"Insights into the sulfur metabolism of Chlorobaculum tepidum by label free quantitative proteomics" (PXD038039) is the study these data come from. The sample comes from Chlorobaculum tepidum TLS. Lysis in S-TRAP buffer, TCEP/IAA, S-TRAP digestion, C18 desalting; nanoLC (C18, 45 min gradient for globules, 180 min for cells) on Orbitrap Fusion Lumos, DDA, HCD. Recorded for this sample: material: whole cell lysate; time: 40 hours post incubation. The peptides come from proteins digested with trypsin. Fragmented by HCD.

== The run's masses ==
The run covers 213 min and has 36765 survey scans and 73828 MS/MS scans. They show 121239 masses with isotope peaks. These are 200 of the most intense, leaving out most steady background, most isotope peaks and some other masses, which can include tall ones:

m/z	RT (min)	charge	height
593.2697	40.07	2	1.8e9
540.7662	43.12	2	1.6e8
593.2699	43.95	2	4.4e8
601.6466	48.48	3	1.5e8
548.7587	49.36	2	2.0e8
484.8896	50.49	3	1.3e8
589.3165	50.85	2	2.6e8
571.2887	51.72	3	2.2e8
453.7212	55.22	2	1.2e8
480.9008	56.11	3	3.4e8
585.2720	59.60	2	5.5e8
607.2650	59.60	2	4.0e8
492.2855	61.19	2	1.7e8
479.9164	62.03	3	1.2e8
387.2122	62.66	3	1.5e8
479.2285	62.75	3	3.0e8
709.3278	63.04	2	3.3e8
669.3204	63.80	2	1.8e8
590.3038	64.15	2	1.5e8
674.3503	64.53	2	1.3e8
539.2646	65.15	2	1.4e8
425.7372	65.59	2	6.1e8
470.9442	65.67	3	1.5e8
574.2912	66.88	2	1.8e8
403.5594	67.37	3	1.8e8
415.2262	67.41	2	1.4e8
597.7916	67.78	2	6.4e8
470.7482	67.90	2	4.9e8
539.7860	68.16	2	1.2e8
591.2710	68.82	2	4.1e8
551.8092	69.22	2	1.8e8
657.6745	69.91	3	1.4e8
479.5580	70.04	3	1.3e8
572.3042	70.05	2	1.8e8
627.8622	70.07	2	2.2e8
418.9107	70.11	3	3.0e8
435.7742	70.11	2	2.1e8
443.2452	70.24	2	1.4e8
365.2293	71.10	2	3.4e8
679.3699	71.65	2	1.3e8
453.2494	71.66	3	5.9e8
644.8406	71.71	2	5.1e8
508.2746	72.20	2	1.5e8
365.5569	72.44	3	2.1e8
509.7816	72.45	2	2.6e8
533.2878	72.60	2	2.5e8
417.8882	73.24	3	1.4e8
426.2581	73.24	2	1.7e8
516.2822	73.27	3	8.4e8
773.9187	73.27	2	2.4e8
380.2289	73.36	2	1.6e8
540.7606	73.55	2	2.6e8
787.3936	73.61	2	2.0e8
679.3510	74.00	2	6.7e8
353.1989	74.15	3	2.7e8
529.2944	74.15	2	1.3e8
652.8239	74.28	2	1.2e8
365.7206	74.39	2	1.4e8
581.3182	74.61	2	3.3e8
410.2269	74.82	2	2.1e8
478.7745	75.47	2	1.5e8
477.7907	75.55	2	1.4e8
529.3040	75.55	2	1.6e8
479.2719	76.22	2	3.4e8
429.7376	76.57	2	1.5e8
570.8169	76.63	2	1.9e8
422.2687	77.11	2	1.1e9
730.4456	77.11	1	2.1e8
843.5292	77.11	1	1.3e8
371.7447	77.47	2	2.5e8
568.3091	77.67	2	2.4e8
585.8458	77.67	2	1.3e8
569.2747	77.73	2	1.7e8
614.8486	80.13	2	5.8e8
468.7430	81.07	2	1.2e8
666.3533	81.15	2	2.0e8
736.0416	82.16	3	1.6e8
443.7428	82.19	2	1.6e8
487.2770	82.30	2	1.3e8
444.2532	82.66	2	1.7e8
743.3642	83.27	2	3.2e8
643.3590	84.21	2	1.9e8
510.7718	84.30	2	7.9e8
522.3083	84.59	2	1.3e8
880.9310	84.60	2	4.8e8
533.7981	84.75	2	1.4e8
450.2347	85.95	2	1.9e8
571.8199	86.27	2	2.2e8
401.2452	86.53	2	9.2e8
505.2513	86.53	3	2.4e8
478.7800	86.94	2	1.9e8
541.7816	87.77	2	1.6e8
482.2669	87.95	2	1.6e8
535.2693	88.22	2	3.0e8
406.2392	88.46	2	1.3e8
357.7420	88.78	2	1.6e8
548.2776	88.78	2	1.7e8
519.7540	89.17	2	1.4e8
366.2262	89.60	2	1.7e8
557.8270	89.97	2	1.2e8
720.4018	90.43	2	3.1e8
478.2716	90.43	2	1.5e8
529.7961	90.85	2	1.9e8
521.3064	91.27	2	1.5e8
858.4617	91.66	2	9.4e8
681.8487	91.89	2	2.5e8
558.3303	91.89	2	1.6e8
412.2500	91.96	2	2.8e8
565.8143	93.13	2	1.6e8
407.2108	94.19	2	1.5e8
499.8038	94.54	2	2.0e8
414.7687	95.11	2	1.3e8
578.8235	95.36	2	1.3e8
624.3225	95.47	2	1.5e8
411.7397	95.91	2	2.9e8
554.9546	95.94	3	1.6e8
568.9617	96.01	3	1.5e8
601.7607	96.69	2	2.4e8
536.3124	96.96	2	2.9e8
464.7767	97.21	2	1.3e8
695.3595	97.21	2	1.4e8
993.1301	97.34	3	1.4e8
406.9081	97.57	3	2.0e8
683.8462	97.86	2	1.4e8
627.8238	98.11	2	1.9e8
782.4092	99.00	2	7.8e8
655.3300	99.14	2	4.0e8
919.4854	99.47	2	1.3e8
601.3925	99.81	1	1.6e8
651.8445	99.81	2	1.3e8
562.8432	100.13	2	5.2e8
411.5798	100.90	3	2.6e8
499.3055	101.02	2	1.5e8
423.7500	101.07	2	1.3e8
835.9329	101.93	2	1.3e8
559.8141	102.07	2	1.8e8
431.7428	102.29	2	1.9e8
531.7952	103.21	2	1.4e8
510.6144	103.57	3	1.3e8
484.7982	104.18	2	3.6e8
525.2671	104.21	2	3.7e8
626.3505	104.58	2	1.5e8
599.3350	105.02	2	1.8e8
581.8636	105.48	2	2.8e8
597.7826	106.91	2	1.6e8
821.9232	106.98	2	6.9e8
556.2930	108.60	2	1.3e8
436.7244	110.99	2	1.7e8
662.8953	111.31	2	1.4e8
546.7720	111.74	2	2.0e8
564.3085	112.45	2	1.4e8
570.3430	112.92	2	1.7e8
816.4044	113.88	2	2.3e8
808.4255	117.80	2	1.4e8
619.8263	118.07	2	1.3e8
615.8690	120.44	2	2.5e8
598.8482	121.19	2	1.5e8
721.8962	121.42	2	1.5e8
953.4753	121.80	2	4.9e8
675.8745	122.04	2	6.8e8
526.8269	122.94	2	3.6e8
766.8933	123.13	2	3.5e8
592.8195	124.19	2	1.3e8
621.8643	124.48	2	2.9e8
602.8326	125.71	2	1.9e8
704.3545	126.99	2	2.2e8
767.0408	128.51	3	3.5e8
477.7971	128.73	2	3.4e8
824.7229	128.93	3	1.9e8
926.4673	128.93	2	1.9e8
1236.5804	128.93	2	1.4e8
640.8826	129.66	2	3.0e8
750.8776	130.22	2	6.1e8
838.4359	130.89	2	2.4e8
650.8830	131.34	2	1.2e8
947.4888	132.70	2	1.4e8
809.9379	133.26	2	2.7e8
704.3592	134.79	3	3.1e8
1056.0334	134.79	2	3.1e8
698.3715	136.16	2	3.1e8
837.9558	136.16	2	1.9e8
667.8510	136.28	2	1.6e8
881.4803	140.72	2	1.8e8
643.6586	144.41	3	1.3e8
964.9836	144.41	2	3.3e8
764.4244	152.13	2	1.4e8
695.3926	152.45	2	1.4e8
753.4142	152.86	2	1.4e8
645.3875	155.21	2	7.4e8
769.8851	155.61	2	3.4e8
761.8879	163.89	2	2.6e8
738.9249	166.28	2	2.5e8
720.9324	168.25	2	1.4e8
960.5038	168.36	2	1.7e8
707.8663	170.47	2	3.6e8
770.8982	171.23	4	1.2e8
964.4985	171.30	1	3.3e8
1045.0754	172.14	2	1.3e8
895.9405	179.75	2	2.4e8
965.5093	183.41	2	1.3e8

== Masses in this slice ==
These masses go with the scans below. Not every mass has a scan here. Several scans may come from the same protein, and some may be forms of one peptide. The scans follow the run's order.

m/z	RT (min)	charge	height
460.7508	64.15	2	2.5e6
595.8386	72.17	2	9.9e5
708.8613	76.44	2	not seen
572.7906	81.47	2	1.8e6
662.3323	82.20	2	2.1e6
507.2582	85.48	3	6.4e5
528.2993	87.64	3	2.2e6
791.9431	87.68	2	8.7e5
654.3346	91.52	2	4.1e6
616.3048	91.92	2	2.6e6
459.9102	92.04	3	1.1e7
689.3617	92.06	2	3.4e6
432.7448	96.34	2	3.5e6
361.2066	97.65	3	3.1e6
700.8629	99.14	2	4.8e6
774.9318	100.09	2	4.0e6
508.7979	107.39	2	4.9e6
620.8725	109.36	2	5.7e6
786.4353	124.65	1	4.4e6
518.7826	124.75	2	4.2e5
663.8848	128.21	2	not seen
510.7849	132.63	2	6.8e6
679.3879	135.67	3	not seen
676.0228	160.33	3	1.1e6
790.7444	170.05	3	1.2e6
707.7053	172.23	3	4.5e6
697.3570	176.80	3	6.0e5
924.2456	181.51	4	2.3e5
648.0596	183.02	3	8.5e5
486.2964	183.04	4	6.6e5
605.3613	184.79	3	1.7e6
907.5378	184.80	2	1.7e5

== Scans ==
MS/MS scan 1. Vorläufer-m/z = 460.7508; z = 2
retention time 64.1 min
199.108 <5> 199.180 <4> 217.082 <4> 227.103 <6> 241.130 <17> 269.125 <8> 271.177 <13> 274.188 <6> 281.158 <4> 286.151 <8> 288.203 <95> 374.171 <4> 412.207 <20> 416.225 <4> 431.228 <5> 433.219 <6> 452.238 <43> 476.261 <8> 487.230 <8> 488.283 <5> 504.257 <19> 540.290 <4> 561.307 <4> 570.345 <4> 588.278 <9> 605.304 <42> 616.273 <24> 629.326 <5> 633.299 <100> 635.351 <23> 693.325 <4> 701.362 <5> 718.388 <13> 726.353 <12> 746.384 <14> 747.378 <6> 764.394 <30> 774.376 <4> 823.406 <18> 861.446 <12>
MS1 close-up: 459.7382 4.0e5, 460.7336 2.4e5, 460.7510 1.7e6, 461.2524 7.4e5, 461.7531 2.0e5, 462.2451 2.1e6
Ion assignments: 269.125 b2-NH3; 271.177 y2-NH3; 286.151 b2; 288.203 y2; 433.219 b3; 452.238 prec-NH3++; 476.261 a4; 487.230 b4-NH3; 488.283 y4; 504.257 b4; 605.304 a5; 616.273 b5-NH3; 633.299 b5; 635.351 y5; 718.388 a6; 746.384 b6; 764.394 y6
Candidate: REFAELR, 0.99
Source protein: Pyridoxal phosphate homeostasis protein (CT1814, Q8KBH3)

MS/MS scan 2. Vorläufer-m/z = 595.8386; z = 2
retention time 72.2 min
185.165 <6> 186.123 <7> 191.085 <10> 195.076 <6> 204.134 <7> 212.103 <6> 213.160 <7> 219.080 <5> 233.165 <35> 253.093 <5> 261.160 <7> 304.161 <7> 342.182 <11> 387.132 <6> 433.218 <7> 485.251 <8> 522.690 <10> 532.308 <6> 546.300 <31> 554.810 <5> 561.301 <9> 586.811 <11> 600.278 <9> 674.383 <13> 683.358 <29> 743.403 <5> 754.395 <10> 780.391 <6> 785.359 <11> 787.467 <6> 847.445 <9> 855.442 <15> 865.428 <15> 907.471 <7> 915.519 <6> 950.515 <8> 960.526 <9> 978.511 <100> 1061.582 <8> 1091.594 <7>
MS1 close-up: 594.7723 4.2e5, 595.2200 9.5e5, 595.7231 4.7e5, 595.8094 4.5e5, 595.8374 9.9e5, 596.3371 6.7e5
Ion assignments: none
Candidate: none found

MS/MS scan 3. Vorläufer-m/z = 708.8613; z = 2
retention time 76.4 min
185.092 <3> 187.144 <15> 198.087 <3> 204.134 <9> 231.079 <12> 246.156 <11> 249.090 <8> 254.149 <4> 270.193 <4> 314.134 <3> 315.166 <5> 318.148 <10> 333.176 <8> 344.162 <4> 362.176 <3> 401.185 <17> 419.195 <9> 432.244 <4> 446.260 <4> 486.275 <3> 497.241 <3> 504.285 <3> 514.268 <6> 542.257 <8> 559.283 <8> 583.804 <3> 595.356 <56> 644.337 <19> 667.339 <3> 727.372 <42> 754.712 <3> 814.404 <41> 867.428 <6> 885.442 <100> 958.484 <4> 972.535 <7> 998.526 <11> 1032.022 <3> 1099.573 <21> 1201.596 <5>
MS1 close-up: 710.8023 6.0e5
Ion assignments: 185.092 int. SP; 231.079 int. M[+15.9949]T-H2O; 246.156 y2; 249.090 int. M[+15.9949]T; 254.149 b3-CH4SO; 314.134 int. PSE; 318.148 b3; 344.162 int. LM[+15.9949]T-H2O; 362.176 int. LM[+15.9949]T; 401.185 b4-H2O; 419.195 b4; 514.268 b5-H2O; 542.257 y5-NH3; 559.283 y5; 727.372 y7; 814.404 y8; 867.428 y9-H2O; 885.442 y9; 998.526 y10; 1099.573 y11
Candidate: GLM[+15.9949]TIASPAPSEAR, 0.99
Source protein: Pyridoxal phosphate homeostasis protein (CT1814, Q8KBH3)

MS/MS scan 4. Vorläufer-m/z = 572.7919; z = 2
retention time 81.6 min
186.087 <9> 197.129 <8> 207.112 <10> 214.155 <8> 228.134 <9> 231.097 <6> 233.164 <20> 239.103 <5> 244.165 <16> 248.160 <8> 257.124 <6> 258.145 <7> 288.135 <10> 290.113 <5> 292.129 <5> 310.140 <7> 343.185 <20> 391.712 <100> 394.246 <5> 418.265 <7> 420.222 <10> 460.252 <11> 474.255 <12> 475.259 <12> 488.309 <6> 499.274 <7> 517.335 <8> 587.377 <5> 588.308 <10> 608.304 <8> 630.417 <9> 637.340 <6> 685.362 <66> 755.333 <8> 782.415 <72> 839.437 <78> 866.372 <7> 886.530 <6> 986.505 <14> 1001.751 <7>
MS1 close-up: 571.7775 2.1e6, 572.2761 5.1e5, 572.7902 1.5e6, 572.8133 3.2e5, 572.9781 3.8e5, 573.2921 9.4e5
Ion assignments: 186.087 int. QG; 288.135 b3-H2O; 292.129 int. SFG; 343.185 y6++; 391.712 y7++; 420.222 y8++; 460.252 y4; 588.308 y5; 608.304 int. PPQGLD; 685.362 y6; 782.415 y7; 839.437 y8; 986.505 y9
Candidate: ASFGPPQGLDR, 0.99
Source protein: Thiamine-phosphate pyrophosphorylase, putative (CT1174, Q8KD80)
Further peaks fit a co-eluting peptide: EEAGQIVTGLK (2+, m/z 572.81): 418.265 y4; 517.335 y5; 630.417 y6; 886.530 y9

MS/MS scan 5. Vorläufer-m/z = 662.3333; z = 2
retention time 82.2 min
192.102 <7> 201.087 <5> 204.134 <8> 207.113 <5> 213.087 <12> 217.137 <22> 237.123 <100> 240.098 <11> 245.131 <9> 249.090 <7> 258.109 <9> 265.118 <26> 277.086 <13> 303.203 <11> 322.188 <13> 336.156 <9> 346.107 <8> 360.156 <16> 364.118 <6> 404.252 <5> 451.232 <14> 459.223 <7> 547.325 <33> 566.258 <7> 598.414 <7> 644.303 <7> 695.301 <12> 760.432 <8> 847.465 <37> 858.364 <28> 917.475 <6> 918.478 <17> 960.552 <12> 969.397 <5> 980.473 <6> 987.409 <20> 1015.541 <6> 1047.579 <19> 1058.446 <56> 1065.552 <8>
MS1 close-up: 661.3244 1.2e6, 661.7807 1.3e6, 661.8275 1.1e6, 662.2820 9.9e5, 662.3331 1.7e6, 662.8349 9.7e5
Ion assignments: 213.087 b2-CH4SO; 249.090 a2; 277.086 b2; 346.107 b3-H2O; 364.118 b3; 760.432 y7; 847.465 y8; 960.552 y9; 1047.579 y10
Candidate: M[+15.9949]ESISSNLTAVR, 0.90
Source protein: Pyridoxal phosphate homeostasis protein (CT1814, Q8KBH3)
Further peaks fit a co-eluting peptide: TYAEYEDEFR (2+, m/z 661.78): 265.118 b2; 322.188 y2; 336.156 b3; 451.232 y3; 566.258 y4; 695.301 y5; 858.364 y6; 987.409 y7; 1058.446 y8

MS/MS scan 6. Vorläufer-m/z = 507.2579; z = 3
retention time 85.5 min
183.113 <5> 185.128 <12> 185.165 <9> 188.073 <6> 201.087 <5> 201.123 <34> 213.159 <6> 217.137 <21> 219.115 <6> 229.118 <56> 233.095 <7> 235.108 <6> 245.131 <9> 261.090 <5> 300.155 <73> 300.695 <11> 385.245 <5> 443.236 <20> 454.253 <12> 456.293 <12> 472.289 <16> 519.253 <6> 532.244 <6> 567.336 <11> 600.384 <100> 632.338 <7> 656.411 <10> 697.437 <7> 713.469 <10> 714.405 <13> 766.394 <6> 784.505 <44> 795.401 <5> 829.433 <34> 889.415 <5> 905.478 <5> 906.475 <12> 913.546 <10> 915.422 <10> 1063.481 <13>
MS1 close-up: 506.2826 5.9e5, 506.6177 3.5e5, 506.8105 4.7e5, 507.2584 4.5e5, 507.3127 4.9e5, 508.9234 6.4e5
Ion assignments: 217.137 a2; 245.131 b2; 532.244 y10++; 889.415 y8; 1063.481 y10
Candidate: LMIVSSGGEHFSQK, 0.60; or another sequence or form, 0.40
Source protein: Thiamine-phosphate pyrophosphorylase, putative (CT1174, Q8KD80), if the peptide is right

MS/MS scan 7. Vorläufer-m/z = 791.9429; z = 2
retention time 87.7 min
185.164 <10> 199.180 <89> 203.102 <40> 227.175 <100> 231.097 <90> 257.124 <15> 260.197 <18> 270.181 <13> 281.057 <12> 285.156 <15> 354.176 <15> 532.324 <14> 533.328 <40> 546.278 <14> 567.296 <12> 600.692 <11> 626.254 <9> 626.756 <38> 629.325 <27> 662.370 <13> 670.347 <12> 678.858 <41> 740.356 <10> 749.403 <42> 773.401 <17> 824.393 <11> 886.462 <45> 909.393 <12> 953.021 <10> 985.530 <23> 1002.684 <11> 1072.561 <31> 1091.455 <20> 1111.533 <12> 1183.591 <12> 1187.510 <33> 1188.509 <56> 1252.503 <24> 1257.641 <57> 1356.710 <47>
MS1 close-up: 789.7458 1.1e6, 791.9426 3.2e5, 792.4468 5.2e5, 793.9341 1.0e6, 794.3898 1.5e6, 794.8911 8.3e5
Ion assignments: 199.180 a2; 203.102 int. TT; 227.175 b2; 231.097 int. ET; 260.197 y2; 270.181 int. LVG; 285.156 int. VGQ; 533.328 y5; 567.296 b11-H2O++; 629.325 y12++; 662.370 y6; 670.347 y13-NH3++; 678.858 y13++; 749.403 y7; 886.462 y8; 985.530 y9; 1072.561 y10; 1183.591 y11-NH3; 1257.641 y12; 1356.710 y13
Candidate: LLVGQSVHSETTALK, 0.99
Source protein: Thiamine-phosphate pyrophosphorylase, putative (CT1174, Q8KD80)

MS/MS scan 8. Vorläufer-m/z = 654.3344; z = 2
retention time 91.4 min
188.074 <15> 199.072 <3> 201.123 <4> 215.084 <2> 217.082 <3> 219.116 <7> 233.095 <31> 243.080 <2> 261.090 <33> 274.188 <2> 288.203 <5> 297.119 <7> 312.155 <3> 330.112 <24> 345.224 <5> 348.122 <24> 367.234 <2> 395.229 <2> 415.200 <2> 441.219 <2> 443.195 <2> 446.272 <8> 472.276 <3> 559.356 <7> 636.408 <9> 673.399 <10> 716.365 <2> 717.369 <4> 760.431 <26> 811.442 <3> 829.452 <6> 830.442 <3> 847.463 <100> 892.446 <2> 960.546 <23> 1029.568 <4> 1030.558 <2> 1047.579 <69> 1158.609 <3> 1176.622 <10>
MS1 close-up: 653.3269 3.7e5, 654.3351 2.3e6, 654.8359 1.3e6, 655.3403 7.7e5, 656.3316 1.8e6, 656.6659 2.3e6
Against scan 5, this peptide measures about 16.00 Da lighter. Recurring here: scan 5's y7, y8, y9 and y10. Moved by the same mass: that scan's b2 to 261.090, b3 to 348.122.
Ion assignments: 199.072 int. ES-H2O; 201.123 int. SI; 217.082 int. ES; 233.095 a2; 243.080 b2-H2O; 261.090 b2; 274.188 y2; 330.112 b3-H2O; 345.224 y3; 348.122 b3; 443.195 b4-H2O; 446.272 y4; 559.356 y5; 673.399 y6; 760.431 y7; 829.452 y8-H2O; 830.442 y8-NH3; 847.463 y8; 960.546 y9; 1029.568 y10-H2O; 1030.558 y10-NH3; 1047.579 y10; 1158.609 y11-H2O; 1176.622 y11
Candidate: MESISSNLTAVR, 0.99
Source protein: Pyridoxal phosphate homeostasis protein (CT1814, Q8KBH3)

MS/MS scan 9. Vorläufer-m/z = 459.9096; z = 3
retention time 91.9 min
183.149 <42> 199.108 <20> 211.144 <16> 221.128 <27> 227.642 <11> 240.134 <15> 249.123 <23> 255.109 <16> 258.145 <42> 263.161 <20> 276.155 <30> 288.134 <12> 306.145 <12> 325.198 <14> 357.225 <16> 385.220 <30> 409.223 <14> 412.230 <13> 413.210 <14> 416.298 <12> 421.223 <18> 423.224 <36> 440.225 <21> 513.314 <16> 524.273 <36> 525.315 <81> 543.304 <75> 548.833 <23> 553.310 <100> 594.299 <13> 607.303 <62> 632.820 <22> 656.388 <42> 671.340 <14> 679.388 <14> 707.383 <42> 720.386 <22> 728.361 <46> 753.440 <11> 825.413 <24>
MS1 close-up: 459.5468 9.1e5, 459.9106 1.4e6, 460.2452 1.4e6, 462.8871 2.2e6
Ion assignments: 221.128 int. FT-CO; 249.123 int. FT; 258.145 y2-H2O; 276.155 y2; 288.134 int. GFT-H2O; 306.145 int. GFT; 325.198 int. RPA; 357.225 a3; 385.220 b3; 413.210 y7++; 423.224 y3; 440.225 int. DRPA; 524.273 y4; 525.315 a5; 553.310 b5; 607.303 b11-H2O++; 632.820 y11++; 671.340 y5; 679.388 a7; 707.383 b7; 728.361 y6; 825.413 y7
Candidate: IDRPAPGFTFEK, 0.99
Source protein: MoaA/nifB/pqqE family protein (CT1440, Q8KCI1)

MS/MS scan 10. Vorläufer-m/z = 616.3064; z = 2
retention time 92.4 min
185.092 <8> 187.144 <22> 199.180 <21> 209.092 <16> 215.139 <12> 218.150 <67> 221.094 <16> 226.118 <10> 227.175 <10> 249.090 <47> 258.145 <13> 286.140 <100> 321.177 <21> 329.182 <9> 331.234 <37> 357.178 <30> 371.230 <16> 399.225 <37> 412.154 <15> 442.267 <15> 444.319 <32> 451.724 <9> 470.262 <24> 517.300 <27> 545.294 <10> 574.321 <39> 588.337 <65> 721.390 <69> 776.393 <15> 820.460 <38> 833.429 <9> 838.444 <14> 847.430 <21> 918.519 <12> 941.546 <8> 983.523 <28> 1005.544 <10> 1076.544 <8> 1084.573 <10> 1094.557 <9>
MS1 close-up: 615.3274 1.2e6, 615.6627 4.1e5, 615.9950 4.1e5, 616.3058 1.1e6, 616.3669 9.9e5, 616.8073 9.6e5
Ion assignments: 185.092 b2-CH4SO; 221.094 a2; 249.090 b2; 321.177 y3; 412.154 b3; 517.300 y5; 574.321 y6; 721.390 y7; 820.460 y8; 983.523 y9; 1084.573 y10
Candidate: M[+15.9949]TYVFGPVSSK, 0.99
Source protein: MoaA/nifB/pqqE family protein (CT1440, Q8KCI1)

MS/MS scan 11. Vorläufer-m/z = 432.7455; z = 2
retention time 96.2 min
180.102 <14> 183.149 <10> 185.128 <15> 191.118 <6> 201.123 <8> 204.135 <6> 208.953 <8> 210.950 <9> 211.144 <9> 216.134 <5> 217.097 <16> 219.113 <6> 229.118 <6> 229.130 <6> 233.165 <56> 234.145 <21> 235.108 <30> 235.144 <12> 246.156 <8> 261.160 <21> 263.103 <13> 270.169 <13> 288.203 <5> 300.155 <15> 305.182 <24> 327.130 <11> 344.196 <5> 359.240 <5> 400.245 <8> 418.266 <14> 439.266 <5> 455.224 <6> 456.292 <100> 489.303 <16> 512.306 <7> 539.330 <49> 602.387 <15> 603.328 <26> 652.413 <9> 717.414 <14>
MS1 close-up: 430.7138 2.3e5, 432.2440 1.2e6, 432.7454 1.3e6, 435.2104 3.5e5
Ion assignments: 201.123 y4-NH3++; 216.134 y2-H2O; 234.145 y2; 235.108 a2; 263.103 b2; 300.155 int. DIA; 305.182 y3; 418.266 y4; 489.303 y5; 602.387 y6; 717.414 y7
Candidate: FDIALASK, 0.99
Source protein: Thiamine-phosphate pyrophosphorylase, putative (CT1174, Q8KD80)

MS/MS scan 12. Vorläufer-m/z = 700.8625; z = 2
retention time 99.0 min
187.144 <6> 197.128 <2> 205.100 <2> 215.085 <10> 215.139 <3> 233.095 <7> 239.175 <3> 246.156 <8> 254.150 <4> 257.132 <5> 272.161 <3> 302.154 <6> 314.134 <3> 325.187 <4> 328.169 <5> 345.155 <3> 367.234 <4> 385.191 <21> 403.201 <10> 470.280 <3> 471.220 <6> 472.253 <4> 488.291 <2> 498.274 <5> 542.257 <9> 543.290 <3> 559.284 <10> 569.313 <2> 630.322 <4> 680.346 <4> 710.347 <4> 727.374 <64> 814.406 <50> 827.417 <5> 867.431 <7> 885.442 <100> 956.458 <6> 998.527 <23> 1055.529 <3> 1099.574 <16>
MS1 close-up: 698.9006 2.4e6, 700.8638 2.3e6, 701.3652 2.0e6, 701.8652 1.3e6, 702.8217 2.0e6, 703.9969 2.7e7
Against scan 3, this peptide measures about 16.00 Da lighter. The peaks in common include scan 3's y2, y5, y7, y8, y9, y10 and y11. Shifted by that mass: that scan's b3 to 302.154, b4 to 403.201.
Ion assignments: 187.144 int. TI-CO; 197.128 int. TI-H2O; 205.100 int. MT-CO; 215.085 int. MT-H2O; 215.139 int. TI; 233.095 int. MT; 246.156 y2; 254.150 int. IAS-H2O; 272.161 int. IAS; 302.154 b3; 314.134 int. PSE; 385.191 b4-H2O; 403.201 b4; 498.274 b5-H2O; 542.257 y5-NH3; 559.284 y5; 569.313 b6-H2O; 630.322 y6; 710.347 y7-NH3; 727.374 y7; 814.406 y8; 867.431 y9-H2O; 885.442 y9; 998.527 y10; 1099.574 y11
Candidate: GLMTIASPAPSEAR, 0.99
Source protein: Pyridoxal phosphate homeostasis protein (CT1814, Q8KBH3)

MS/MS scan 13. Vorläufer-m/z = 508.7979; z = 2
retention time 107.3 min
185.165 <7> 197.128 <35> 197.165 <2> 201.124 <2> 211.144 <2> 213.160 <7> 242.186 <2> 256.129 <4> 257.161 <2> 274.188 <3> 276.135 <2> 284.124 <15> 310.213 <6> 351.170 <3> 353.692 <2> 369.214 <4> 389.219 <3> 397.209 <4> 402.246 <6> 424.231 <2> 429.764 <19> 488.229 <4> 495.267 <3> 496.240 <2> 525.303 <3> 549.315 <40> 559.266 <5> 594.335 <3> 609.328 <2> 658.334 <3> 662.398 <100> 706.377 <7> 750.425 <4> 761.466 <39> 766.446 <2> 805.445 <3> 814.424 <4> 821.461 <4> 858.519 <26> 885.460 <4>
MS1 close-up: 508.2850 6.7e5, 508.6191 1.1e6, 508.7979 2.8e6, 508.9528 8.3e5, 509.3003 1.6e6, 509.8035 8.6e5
Ion assignments: 185.165 int. VI-CO; 197.128 int. PV; 213.160 int. VI; 256.129 b3; 257.161 y2-NH3; 274.188 y2; 276.135 int. FQ; 310.213 int. PVI; 389.219 int. IFQ; 402.246 y3; 429.764 y7++; 549.315 y4; 662.398 y5; 761.466 y6; 858.519 y7
Candidate: SAPVIFQVR, 0.99
Source protein: Thiamine-phosphate pyrophosphorylase, putative (CT1174, Q8KD80)
Further peaks fit a co-eluting peptide: KLPADIAGVVAHGM[+15.9949]K (3+, m/z 508.28): 242.186 b2; 351.170 y3; 488.229 y4; 525.303 b5; 559.266 y5; 658.334 y6; 766.446 b8; 814.424 y8; 885.460 y9

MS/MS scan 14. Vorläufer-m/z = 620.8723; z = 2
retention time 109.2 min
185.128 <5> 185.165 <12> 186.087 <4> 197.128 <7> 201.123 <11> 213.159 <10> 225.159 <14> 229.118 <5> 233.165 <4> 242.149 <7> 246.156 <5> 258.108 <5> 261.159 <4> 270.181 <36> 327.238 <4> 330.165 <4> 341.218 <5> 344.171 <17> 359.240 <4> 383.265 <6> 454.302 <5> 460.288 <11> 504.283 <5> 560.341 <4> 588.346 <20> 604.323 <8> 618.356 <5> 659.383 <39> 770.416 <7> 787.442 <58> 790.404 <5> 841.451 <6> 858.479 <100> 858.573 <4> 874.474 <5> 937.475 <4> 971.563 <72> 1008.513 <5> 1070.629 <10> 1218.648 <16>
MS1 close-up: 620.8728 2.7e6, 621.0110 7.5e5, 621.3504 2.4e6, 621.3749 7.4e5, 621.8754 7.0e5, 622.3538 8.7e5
Ion assignments: 185.128 int. LA; 185.165 int. LV-CO; 213.159 int. LV; 246.156 y2; 270.181 b3; 359.240 y3; 383.265 b4; 454.302 b5; 460.288 y4; 588.346 y5; 659.383 y6; 770.416 y7-NH3; 787.442 y7; 841.451 y8-NH3; 858.479 y8; 971.563 y9; 1070.629 y10
Candidate: GLVLAQAQTLAR, 0.99
Source protein: Thiamine-phosphate pyrophosphorylase, putative (CT1174, Q8KD80)

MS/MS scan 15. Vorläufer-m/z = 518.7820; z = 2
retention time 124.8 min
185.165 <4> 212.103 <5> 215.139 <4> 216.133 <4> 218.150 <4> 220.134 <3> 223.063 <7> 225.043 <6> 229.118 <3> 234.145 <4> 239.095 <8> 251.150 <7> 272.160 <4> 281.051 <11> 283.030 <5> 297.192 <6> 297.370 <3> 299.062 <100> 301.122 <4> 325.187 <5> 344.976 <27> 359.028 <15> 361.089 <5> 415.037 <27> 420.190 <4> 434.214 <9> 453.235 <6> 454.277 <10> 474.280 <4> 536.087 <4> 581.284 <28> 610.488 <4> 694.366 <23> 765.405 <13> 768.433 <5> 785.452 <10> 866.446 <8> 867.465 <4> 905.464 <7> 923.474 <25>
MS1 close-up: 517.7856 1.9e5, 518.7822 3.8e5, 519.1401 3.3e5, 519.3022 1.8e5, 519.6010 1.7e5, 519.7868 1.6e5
Ion assignments: 272.160 b3; 325.187 b4-H2O; 434.214 y3; 453.235 y8-H2O++; 581.284 y4; 694.366 y5; 765.405 y6; 866.446 y7; 905.464 y8-H2O; 923.474 y8
Candidate: IGTAIFGW[+15.9949]R, 0.70; or another sequence or form, 0.30
Source protein: Pyridoxal phosphate homeostasis protein (CT1814, Q8KBH3), if the peptide is right

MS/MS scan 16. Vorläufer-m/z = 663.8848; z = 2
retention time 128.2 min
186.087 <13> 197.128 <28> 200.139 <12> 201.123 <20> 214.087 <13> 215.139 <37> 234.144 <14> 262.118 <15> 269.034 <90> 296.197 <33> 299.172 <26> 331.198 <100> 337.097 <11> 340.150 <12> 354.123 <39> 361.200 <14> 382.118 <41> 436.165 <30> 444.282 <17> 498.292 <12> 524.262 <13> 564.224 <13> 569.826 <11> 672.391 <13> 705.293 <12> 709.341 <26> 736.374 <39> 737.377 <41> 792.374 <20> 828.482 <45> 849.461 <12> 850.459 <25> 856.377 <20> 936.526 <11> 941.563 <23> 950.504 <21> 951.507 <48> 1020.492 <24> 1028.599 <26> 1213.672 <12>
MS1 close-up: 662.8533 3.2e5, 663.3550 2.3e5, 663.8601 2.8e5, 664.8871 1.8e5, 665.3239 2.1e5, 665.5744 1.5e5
Ion assignments: 234.144 y2; 299.172 b3; 331.198 y3; 444.282 y4; 569.826 y11-H2O++; 672.391 y6; 828.482 y8; 941.563 y9; 1028.599 y10; 1213.672 y12
Candidate: LGQSLGVDLLPSK, 0.99
Source protein: MoaA/nifB/pqqE family protein (CT1440, Q8KCI1)
Further peaks fit a co-eluting peptide: GGFITIGFQGTAR (2+, m/z 662.86): 262.118 b3; 736.374 y7; 849.461 y8; 950.504 y9

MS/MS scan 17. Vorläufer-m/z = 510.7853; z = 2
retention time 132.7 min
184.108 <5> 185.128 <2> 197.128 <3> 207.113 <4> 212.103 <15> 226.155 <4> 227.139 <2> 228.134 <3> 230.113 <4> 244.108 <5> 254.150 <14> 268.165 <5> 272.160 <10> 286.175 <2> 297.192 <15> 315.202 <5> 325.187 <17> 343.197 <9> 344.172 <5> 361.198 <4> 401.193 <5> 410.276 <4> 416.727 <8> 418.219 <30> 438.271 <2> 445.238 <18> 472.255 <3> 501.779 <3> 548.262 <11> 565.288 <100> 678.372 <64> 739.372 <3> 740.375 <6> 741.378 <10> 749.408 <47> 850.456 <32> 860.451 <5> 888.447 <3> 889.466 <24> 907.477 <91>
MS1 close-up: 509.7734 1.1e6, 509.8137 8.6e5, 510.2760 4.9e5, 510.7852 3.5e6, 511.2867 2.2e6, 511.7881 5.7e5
Ion assignments: 185.128 int. AI; 212.103 int. GTA-H2O; 230.113 int. GTA; 244.108 int. GW; 254.150 b3-H2O; 268.165 int. TAI-H2O; 272.160 b3; 286.175 int. TAI; 315.202 a4; 325.187 b4-H2O; 343.197 b4; 344.172 y2-NH3; 361.198 y2; 401.193 y3-NH3; 416.727 y7-H2O++; 418.219 y3; 438.271 b5-H2O; 445.238 y8-H2O++; 501.779 prec-H2O++; 548.262 y4-NH3; 565.288 y4; 678.372 y5; 749.408 y6; 850.456 y7; 889.466 y8-H2O; 907.477 y8
Candidate: IGTAIFGWR, 0.99
Source protein: Pyridoxal phosphate homeostasis protein (CT1814, Q8KBH3)

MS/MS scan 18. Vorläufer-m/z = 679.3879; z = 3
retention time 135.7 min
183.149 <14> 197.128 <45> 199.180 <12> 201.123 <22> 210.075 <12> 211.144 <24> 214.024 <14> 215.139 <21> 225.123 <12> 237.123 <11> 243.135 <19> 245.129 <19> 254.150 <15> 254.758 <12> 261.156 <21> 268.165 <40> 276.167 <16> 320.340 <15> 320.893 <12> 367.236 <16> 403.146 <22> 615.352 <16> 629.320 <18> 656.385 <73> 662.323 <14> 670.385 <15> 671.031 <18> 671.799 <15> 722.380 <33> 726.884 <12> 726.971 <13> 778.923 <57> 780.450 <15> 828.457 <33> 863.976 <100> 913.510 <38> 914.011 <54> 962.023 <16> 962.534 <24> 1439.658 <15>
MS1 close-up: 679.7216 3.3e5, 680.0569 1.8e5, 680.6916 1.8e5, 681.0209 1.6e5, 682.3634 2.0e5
Ion assignments: 183.149 a2; 211.144 b2; 268.165 int. PVA; 367.236 int. PVAV; 656.385 y5; 722.380 y13++; 778.923 y14++; 828.457 y15++; 863.976 y16++; 913.510 y17++; 914.011 y17++ isotope
Candidate: IPVAVITNGSLLSDPEVRR, 0.90
Source protein: MoaA/nifB/pqqE family protein (CT1440, Q8KCI1)

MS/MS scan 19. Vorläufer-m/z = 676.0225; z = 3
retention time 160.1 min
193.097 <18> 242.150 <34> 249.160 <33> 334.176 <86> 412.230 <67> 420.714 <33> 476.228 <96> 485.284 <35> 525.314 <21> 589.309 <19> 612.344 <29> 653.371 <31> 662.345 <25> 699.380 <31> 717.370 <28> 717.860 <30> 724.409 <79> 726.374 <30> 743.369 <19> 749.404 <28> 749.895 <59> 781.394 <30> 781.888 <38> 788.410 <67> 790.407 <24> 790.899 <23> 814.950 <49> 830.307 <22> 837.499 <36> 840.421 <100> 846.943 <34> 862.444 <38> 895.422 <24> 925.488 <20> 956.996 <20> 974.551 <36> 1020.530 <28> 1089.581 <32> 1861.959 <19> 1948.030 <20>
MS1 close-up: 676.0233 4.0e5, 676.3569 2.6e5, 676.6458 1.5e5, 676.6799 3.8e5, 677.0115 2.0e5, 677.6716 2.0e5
Ion assignments: 334.176 b3; 412.230 y4-CH4SO; 476.228 y4; 525.314 y5-CH4SO; 589.309 y5; 653.371 y6-CH4SO; 662.345 y12++; 717.370 y6; 717.860 y13-NH3++; 724.409 y7-CH4SO; 726.374 y13++; 781.394 y14-H2O++; 781.888 y14-NH3++; 788.410 y7; 790.407 y14++; 814.950 y15-CH4SO++; 837.499 y8-CH4SO; 846.943 y15++; 956.996 y17++; 974.551 y9-CH4SO; 1089.581 y10-CH4SO
Candidate: LGYLQQAVDHLAQLPGM[+15.9949]R, 0.99
Source protein: 2-amino-4-hydroxy-6-hydroxymethyldihydropteridine pyrophosphokinase (folK, Q8KB53)

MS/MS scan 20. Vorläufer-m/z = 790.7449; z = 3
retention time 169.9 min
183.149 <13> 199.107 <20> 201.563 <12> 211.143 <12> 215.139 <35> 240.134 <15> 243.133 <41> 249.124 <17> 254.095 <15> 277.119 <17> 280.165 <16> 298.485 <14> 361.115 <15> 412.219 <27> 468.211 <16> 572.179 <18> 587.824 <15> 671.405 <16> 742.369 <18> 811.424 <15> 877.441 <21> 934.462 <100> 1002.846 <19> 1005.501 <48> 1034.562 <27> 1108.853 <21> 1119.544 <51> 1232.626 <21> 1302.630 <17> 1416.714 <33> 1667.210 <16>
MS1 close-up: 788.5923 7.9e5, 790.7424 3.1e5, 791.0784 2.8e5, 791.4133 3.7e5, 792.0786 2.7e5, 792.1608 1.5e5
Ion assignments: 183.149 int. LP-CO; 211.143 int. LP; 215.139 a2; 243.133 b2; 249.124 int. FE-CO; 277.119 int. FE; 412.219 int. PSLN; 742.369 b7; 877.441 y7; 934.462 y8; 1005.501 y9; 1119.544 y10; 1232.626 y11; 1302.630 y12-NH3; 1416.714 y13
Candidate: ELLEADAVLPSLNAGSPELFER, 0.90
Source protein: MoaA/nifB/pqqE family protein (CT1440, Q8KCI1)

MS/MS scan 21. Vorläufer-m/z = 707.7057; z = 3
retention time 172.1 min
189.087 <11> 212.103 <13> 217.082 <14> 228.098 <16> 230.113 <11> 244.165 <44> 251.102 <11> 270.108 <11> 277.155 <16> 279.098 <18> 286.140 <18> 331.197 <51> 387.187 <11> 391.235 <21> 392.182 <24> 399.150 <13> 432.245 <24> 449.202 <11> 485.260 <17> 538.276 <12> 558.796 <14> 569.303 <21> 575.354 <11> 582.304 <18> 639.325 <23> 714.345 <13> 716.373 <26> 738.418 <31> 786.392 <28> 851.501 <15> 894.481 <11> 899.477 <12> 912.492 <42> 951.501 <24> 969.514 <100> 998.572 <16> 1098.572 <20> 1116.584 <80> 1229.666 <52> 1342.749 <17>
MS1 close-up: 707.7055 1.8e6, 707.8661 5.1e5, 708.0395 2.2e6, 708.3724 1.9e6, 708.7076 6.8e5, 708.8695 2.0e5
Ion assignments: 189.087 int. ST; 212.103 b3-H2O; 230.113 b3; 251.102 int. DY-CO; 277.155 int. YL; 279.098 int. DY; 286.140 int. GLD; 331.197 y3; 387.187 int. TGLD; 392.182 int. LDY; 432.245 y4; 449.202 int. GLDY; 485.260 y9++; 558.796 y10++; 569.303 y5; 582.304 int. PVFHT; 716.373 y6; 894.481 y8-H2O; 912.492 y8; 951.501 y9-H2O; 969.514 y9; 1098.572 y10-H2O; 1116.584 y10; 1229.666 y11; 1342.749 y12
Candidate: AASTGLDYLLFGPVFHTPSK, 0.99
Source protein: Thiamine-phosphate pyrophosphorylase, putative (CT1174, Q8KD80)
Further peaks fit a co-eluting peptide: EASEFLYALFPK (2+, m/z 707.87): 244.165 y2; 391.235 y3; 575.354 y5; 738.418 y6; 851.501 y7; 998.572 y8

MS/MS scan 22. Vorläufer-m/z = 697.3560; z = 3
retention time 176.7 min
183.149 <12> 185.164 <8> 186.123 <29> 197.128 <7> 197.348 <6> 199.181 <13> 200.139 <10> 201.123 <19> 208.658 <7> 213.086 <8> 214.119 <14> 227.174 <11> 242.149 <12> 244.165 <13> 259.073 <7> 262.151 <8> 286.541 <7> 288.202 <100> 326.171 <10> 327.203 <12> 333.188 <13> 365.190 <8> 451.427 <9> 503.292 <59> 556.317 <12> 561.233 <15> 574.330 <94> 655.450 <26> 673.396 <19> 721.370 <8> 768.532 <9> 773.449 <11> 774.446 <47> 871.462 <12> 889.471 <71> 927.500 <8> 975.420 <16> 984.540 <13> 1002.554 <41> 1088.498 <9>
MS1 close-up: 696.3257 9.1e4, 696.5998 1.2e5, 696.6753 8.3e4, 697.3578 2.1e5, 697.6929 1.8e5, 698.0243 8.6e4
Ion assignments: 199.181 int. LL-CO; 201.123 int. TV; 227.174 int. LL; 242.149 int. AGI; 262.151 y2; 333.188 y3; 503.292 y5; 556.317 y6-H2O; 561.233 b5; 574.330 y6; 673.396 y7; 774.446 y8; 871.462 y9-H2O; 889.471 y9; 975.420 b10; 984.540 y10-H2O; 1002.554 y10; 1088.498 b11
Candidate: GEM[+15.9949]NLGSVGNLLDTVAGIASR, 0.99
Source protein: MoaA/nifB/pqqE family protein (CT1440, Q8KCI1)

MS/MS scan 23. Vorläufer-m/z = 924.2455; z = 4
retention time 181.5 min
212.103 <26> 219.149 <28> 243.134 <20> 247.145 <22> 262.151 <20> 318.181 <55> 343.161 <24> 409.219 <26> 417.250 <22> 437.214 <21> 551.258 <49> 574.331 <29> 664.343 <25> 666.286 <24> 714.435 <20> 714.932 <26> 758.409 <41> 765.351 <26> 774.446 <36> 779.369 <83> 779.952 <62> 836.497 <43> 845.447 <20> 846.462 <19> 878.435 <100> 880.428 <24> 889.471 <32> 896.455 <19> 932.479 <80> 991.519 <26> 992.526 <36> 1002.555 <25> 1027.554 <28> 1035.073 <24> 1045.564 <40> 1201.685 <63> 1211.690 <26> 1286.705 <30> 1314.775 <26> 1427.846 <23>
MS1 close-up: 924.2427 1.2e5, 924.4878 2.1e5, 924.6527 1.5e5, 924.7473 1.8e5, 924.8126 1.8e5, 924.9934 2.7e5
Relative to scan 22, the neutral mass is about 1603.91 Da heavier. Shared peaks include scan 22's y2, y6, y8, y9 and y10.
Ion assignments: 262.151 y2; 318.181 b3; 343.161 int. SSAP; 417.250 b4; 574.331 y6; 774.446 y8; 889.471 y9; 1002.555 y10; 1286.705 y13
Candidate: AVFVLSSSAPVLHPAKGEM[+15.9949]NLGSVGNLLDTVAGIASR, 0.60; or another sequence or form, 0.40
Source protein: MoaA/nifB/pqqE family protein (CT1440, Q8KCI1), if the peptide is right

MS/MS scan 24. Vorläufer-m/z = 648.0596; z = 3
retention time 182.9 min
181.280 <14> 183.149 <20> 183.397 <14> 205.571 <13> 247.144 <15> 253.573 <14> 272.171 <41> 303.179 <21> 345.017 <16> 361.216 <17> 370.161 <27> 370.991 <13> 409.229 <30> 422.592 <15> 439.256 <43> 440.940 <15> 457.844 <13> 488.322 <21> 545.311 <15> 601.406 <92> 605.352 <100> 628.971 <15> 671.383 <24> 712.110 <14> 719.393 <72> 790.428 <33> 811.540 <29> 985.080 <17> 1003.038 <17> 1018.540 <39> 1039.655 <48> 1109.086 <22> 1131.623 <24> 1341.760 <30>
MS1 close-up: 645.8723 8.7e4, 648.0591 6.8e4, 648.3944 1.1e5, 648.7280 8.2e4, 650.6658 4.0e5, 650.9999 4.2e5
Ion assignments: 247.144 int. FV; 272.171 y2; 303.179 y5++; 409.229 y3; 439.256 int. PLLD; 488.322 b4; 601.406 b5; 605.352 y5; 671.383 y12++; 719.393 y6; 790.428 y7; 811.540 b7; 1018.540 y9; 1039.655 b9; 1131.623 y10; 1341.760 y12
Candidate: KFVLIPLLDLANPVHPR, 0.99
Source protein: 2-amino-4-hydroxy-6-hydroxymethyldihydropteridine pyrophosphokinase (folK, Q8KB53)

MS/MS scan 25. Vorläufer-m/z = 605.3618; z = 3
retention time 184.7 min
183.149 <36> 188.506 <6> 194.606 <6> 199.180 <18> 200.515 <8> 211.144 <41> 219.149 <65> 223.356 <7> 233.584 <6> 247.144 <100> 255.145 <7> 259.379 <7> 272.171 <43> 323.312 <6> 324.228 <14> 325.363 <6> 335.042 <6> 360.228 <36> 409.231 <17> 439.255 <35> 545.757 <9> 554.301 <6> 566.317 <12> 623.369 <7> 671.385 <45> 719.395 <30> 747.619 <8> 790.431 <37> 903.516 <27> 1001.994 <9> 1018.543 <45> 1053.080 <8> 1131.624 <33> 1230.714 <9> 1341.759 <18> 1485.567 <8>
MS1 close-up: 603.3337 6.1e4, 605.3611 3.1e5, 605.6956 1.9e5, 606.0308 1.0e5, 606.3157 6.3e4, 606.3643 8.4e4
Relative to scan 24, this peptide measures about 128.09 Da lighter. Recurring here: scan 24's y2, y3, y6, y7, y9, y10, y12 and y12++. Moved by the same mass: that scan's b4 to 360.228 (b3 here).
Ion assignments: 183.149 int. IP-CO; 211.144 int. IP; 219.149 a2; 247.144 b2; 255.145 y2-NH3; 272.171 y2; 324.228 int. LIP; 360.228 b3; 409.231 y3; 439.255 int. PLLD; 566.317 y10++; 671.385 y12++; 719.395 y6; 790.431 y7; 903.516 y8; 1018.543 y9; 1131.624 y10; 1341.759 y12
Candidate: FVLIPLLDLANPVHPR, 0.99
Source protein: 2-amino-4-hydroxy-6-hydroxymethyldihydropteridine pyrophosphokinase (folK, Q8KB53)

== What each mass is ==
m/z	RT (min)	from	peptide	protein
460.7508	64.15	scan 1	REFAELR	Pyridoxal phosphate homeostasis protein (Q8KBH3)
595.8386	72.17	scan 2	unlabelled	-
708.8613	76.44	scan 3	GLM[+15.9949]TIASPAPSEAR	Pyridoxal phosphate homeostasis protein (Q8KBH3)
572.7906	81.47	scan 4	ASFGPPQGLDR	Thiamine-phosphate pyrophosphorylase, putative (Q8KD80)
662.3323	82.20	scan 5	M[+15.9949]ESISSNLTAVR	Pyridoxal phosphate homeostasis protein (Q8KBH3)
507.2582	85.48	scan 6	LMIVSSGGEHFSQK (uncertain)	Thiamine-phosphate pyrophosphorylase, putative (Q8KD80), if the peptide is right
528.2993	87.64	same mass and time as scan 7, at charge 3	LLVGQSVHSETTALK	Thiamine-phosphate pyrophosphorylase, putative (Q8KD80)
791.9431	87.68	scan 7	LLVGQSVHSETTALK	Thiamine-phosphate pyrophosphorylase, putative (Q8KD80)
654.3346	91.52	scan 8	MESISSNLTAVR	Pyridoxal phosphate homeostasis protein (Q8KBH3)
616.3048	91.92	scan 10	M[+15.9949]TYVFGPVSSK	MoaA/nifB/pqqE family protein (Q8KCI1)
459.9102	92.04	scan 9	IDRPAPGFTFEK	MoaA/nifB/pqqE family protein (Q8KCI1)
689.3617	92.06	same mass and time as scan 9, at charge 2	IDRPAPGFTFEK	MoaA/nifB/pqqE family protein (Q8KCI1)
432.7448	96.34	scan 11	FDIALASK	Thiamine-phosphate pyrophosphorylase, putative (Q8KD80)
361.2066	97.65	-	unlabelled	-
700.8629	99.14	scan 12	GLMTIASPAPSEAR	Pyridoxal phosphate homeostasis protein (Q8KBH3)
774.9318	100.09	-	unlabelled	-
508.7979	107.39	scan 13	SAPVIFQVR	Thiamine-phosphate pyrophosphorylase, putative (Q8KD80)
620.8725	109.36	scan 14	GLVLAQAQTLAR	Thiamine-phosphate pyrophosphorylase, putative (Q8KD80)
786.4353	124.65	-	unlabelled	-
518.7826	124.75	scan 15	IGTAIFGW[+15.9949]R (uncertain)	Pyridoxal phosphate homeostasis protein (Q8KBH3), if the peptide is right
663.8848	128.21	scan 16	LGQSLGVDLLPSK	MoaA/nifB/pqqE family protein (Q8KCI1)
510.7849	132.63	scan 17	IGTAIFGWR	Pyridoxal phosphate homeostasis protein (Q8KBH3)
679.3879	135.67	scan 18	IPVAVITNGSLLSDPEVRR	MoaA/nifB/pqqE family protein (Q8KCI1)
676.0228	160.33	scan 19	LGYLQQAVDHLAQLPGM[+15.9949]R	folK
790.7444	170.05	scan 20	ELLEADAVLPSLNAGSPELFER	MoaA/nifB/pqqE family protein (Q8KCI1)
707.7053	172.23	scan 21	AASTGLDYLLFGPVFHTPSK	Thiamine-phosphate pyrophosphorylase, putative (Q8KD80)
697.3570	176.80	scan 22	GEM[+15.9949]NLGSVGNLLDTVAGIASR	MoaA/nifB/pqqE family protein (Q8KCI1)
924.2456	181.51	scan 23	AVFVLSSSAPVLHPAKGEM[+15.9949]NLGSVGNLLDTVAGIASR (uncertain)	MoaA/nifB/pqqE family protein (Q8KCI1), if the peptide is right
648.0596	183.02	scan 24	KFVLIPLLDLANPVHPR	folK
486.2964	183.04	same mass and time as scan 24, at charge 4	KFVLIPLLDLANPVHPR	folK
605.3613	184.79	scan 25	FVLIPLLDLANPVHPR	folK
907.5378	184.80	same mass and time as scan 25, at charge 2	FVLIPLLDLANPVHPR	folK

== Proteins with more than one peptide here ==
- Scans 1, 3, 5, 8, 12 and 17: 4 peptides of Pyridoxal phosphate homeostasis protein (CT1814, Q8KBH3). These scans cover residues 1-12, 161-181 and 221-229 of its 229 residues. Scan 15 may belong here too.
- Scans 4, 7, 11, 13, 14 and 21: 6 peptides of Thiamine-phosphate pyrophosphorylase, putative (CT1174, Q8KD80). These scans cover residues 31-51, 84-91 and 114-159 of its 218 residues. Scan 6 may belong here too.
- Scans 9, 10, 16, 18, 20 and 22: 6 peptides of MoaA/nifB/pqqE family protein (CT1440, Q8KCI1). These scans cover residues 1-11, 13-25, 99-151 and 240-260 of its 312 residues. Scan 23 may belong here too.
- Scans 19, 24 and 25: 3 peptides of 2-amino-4-hydroxy-6-hydroxymethyldihydropteridine pyrophosphokinase (folK, Q8KB53). These scans cover residues 18-35 and 125-141 of its 171 residues.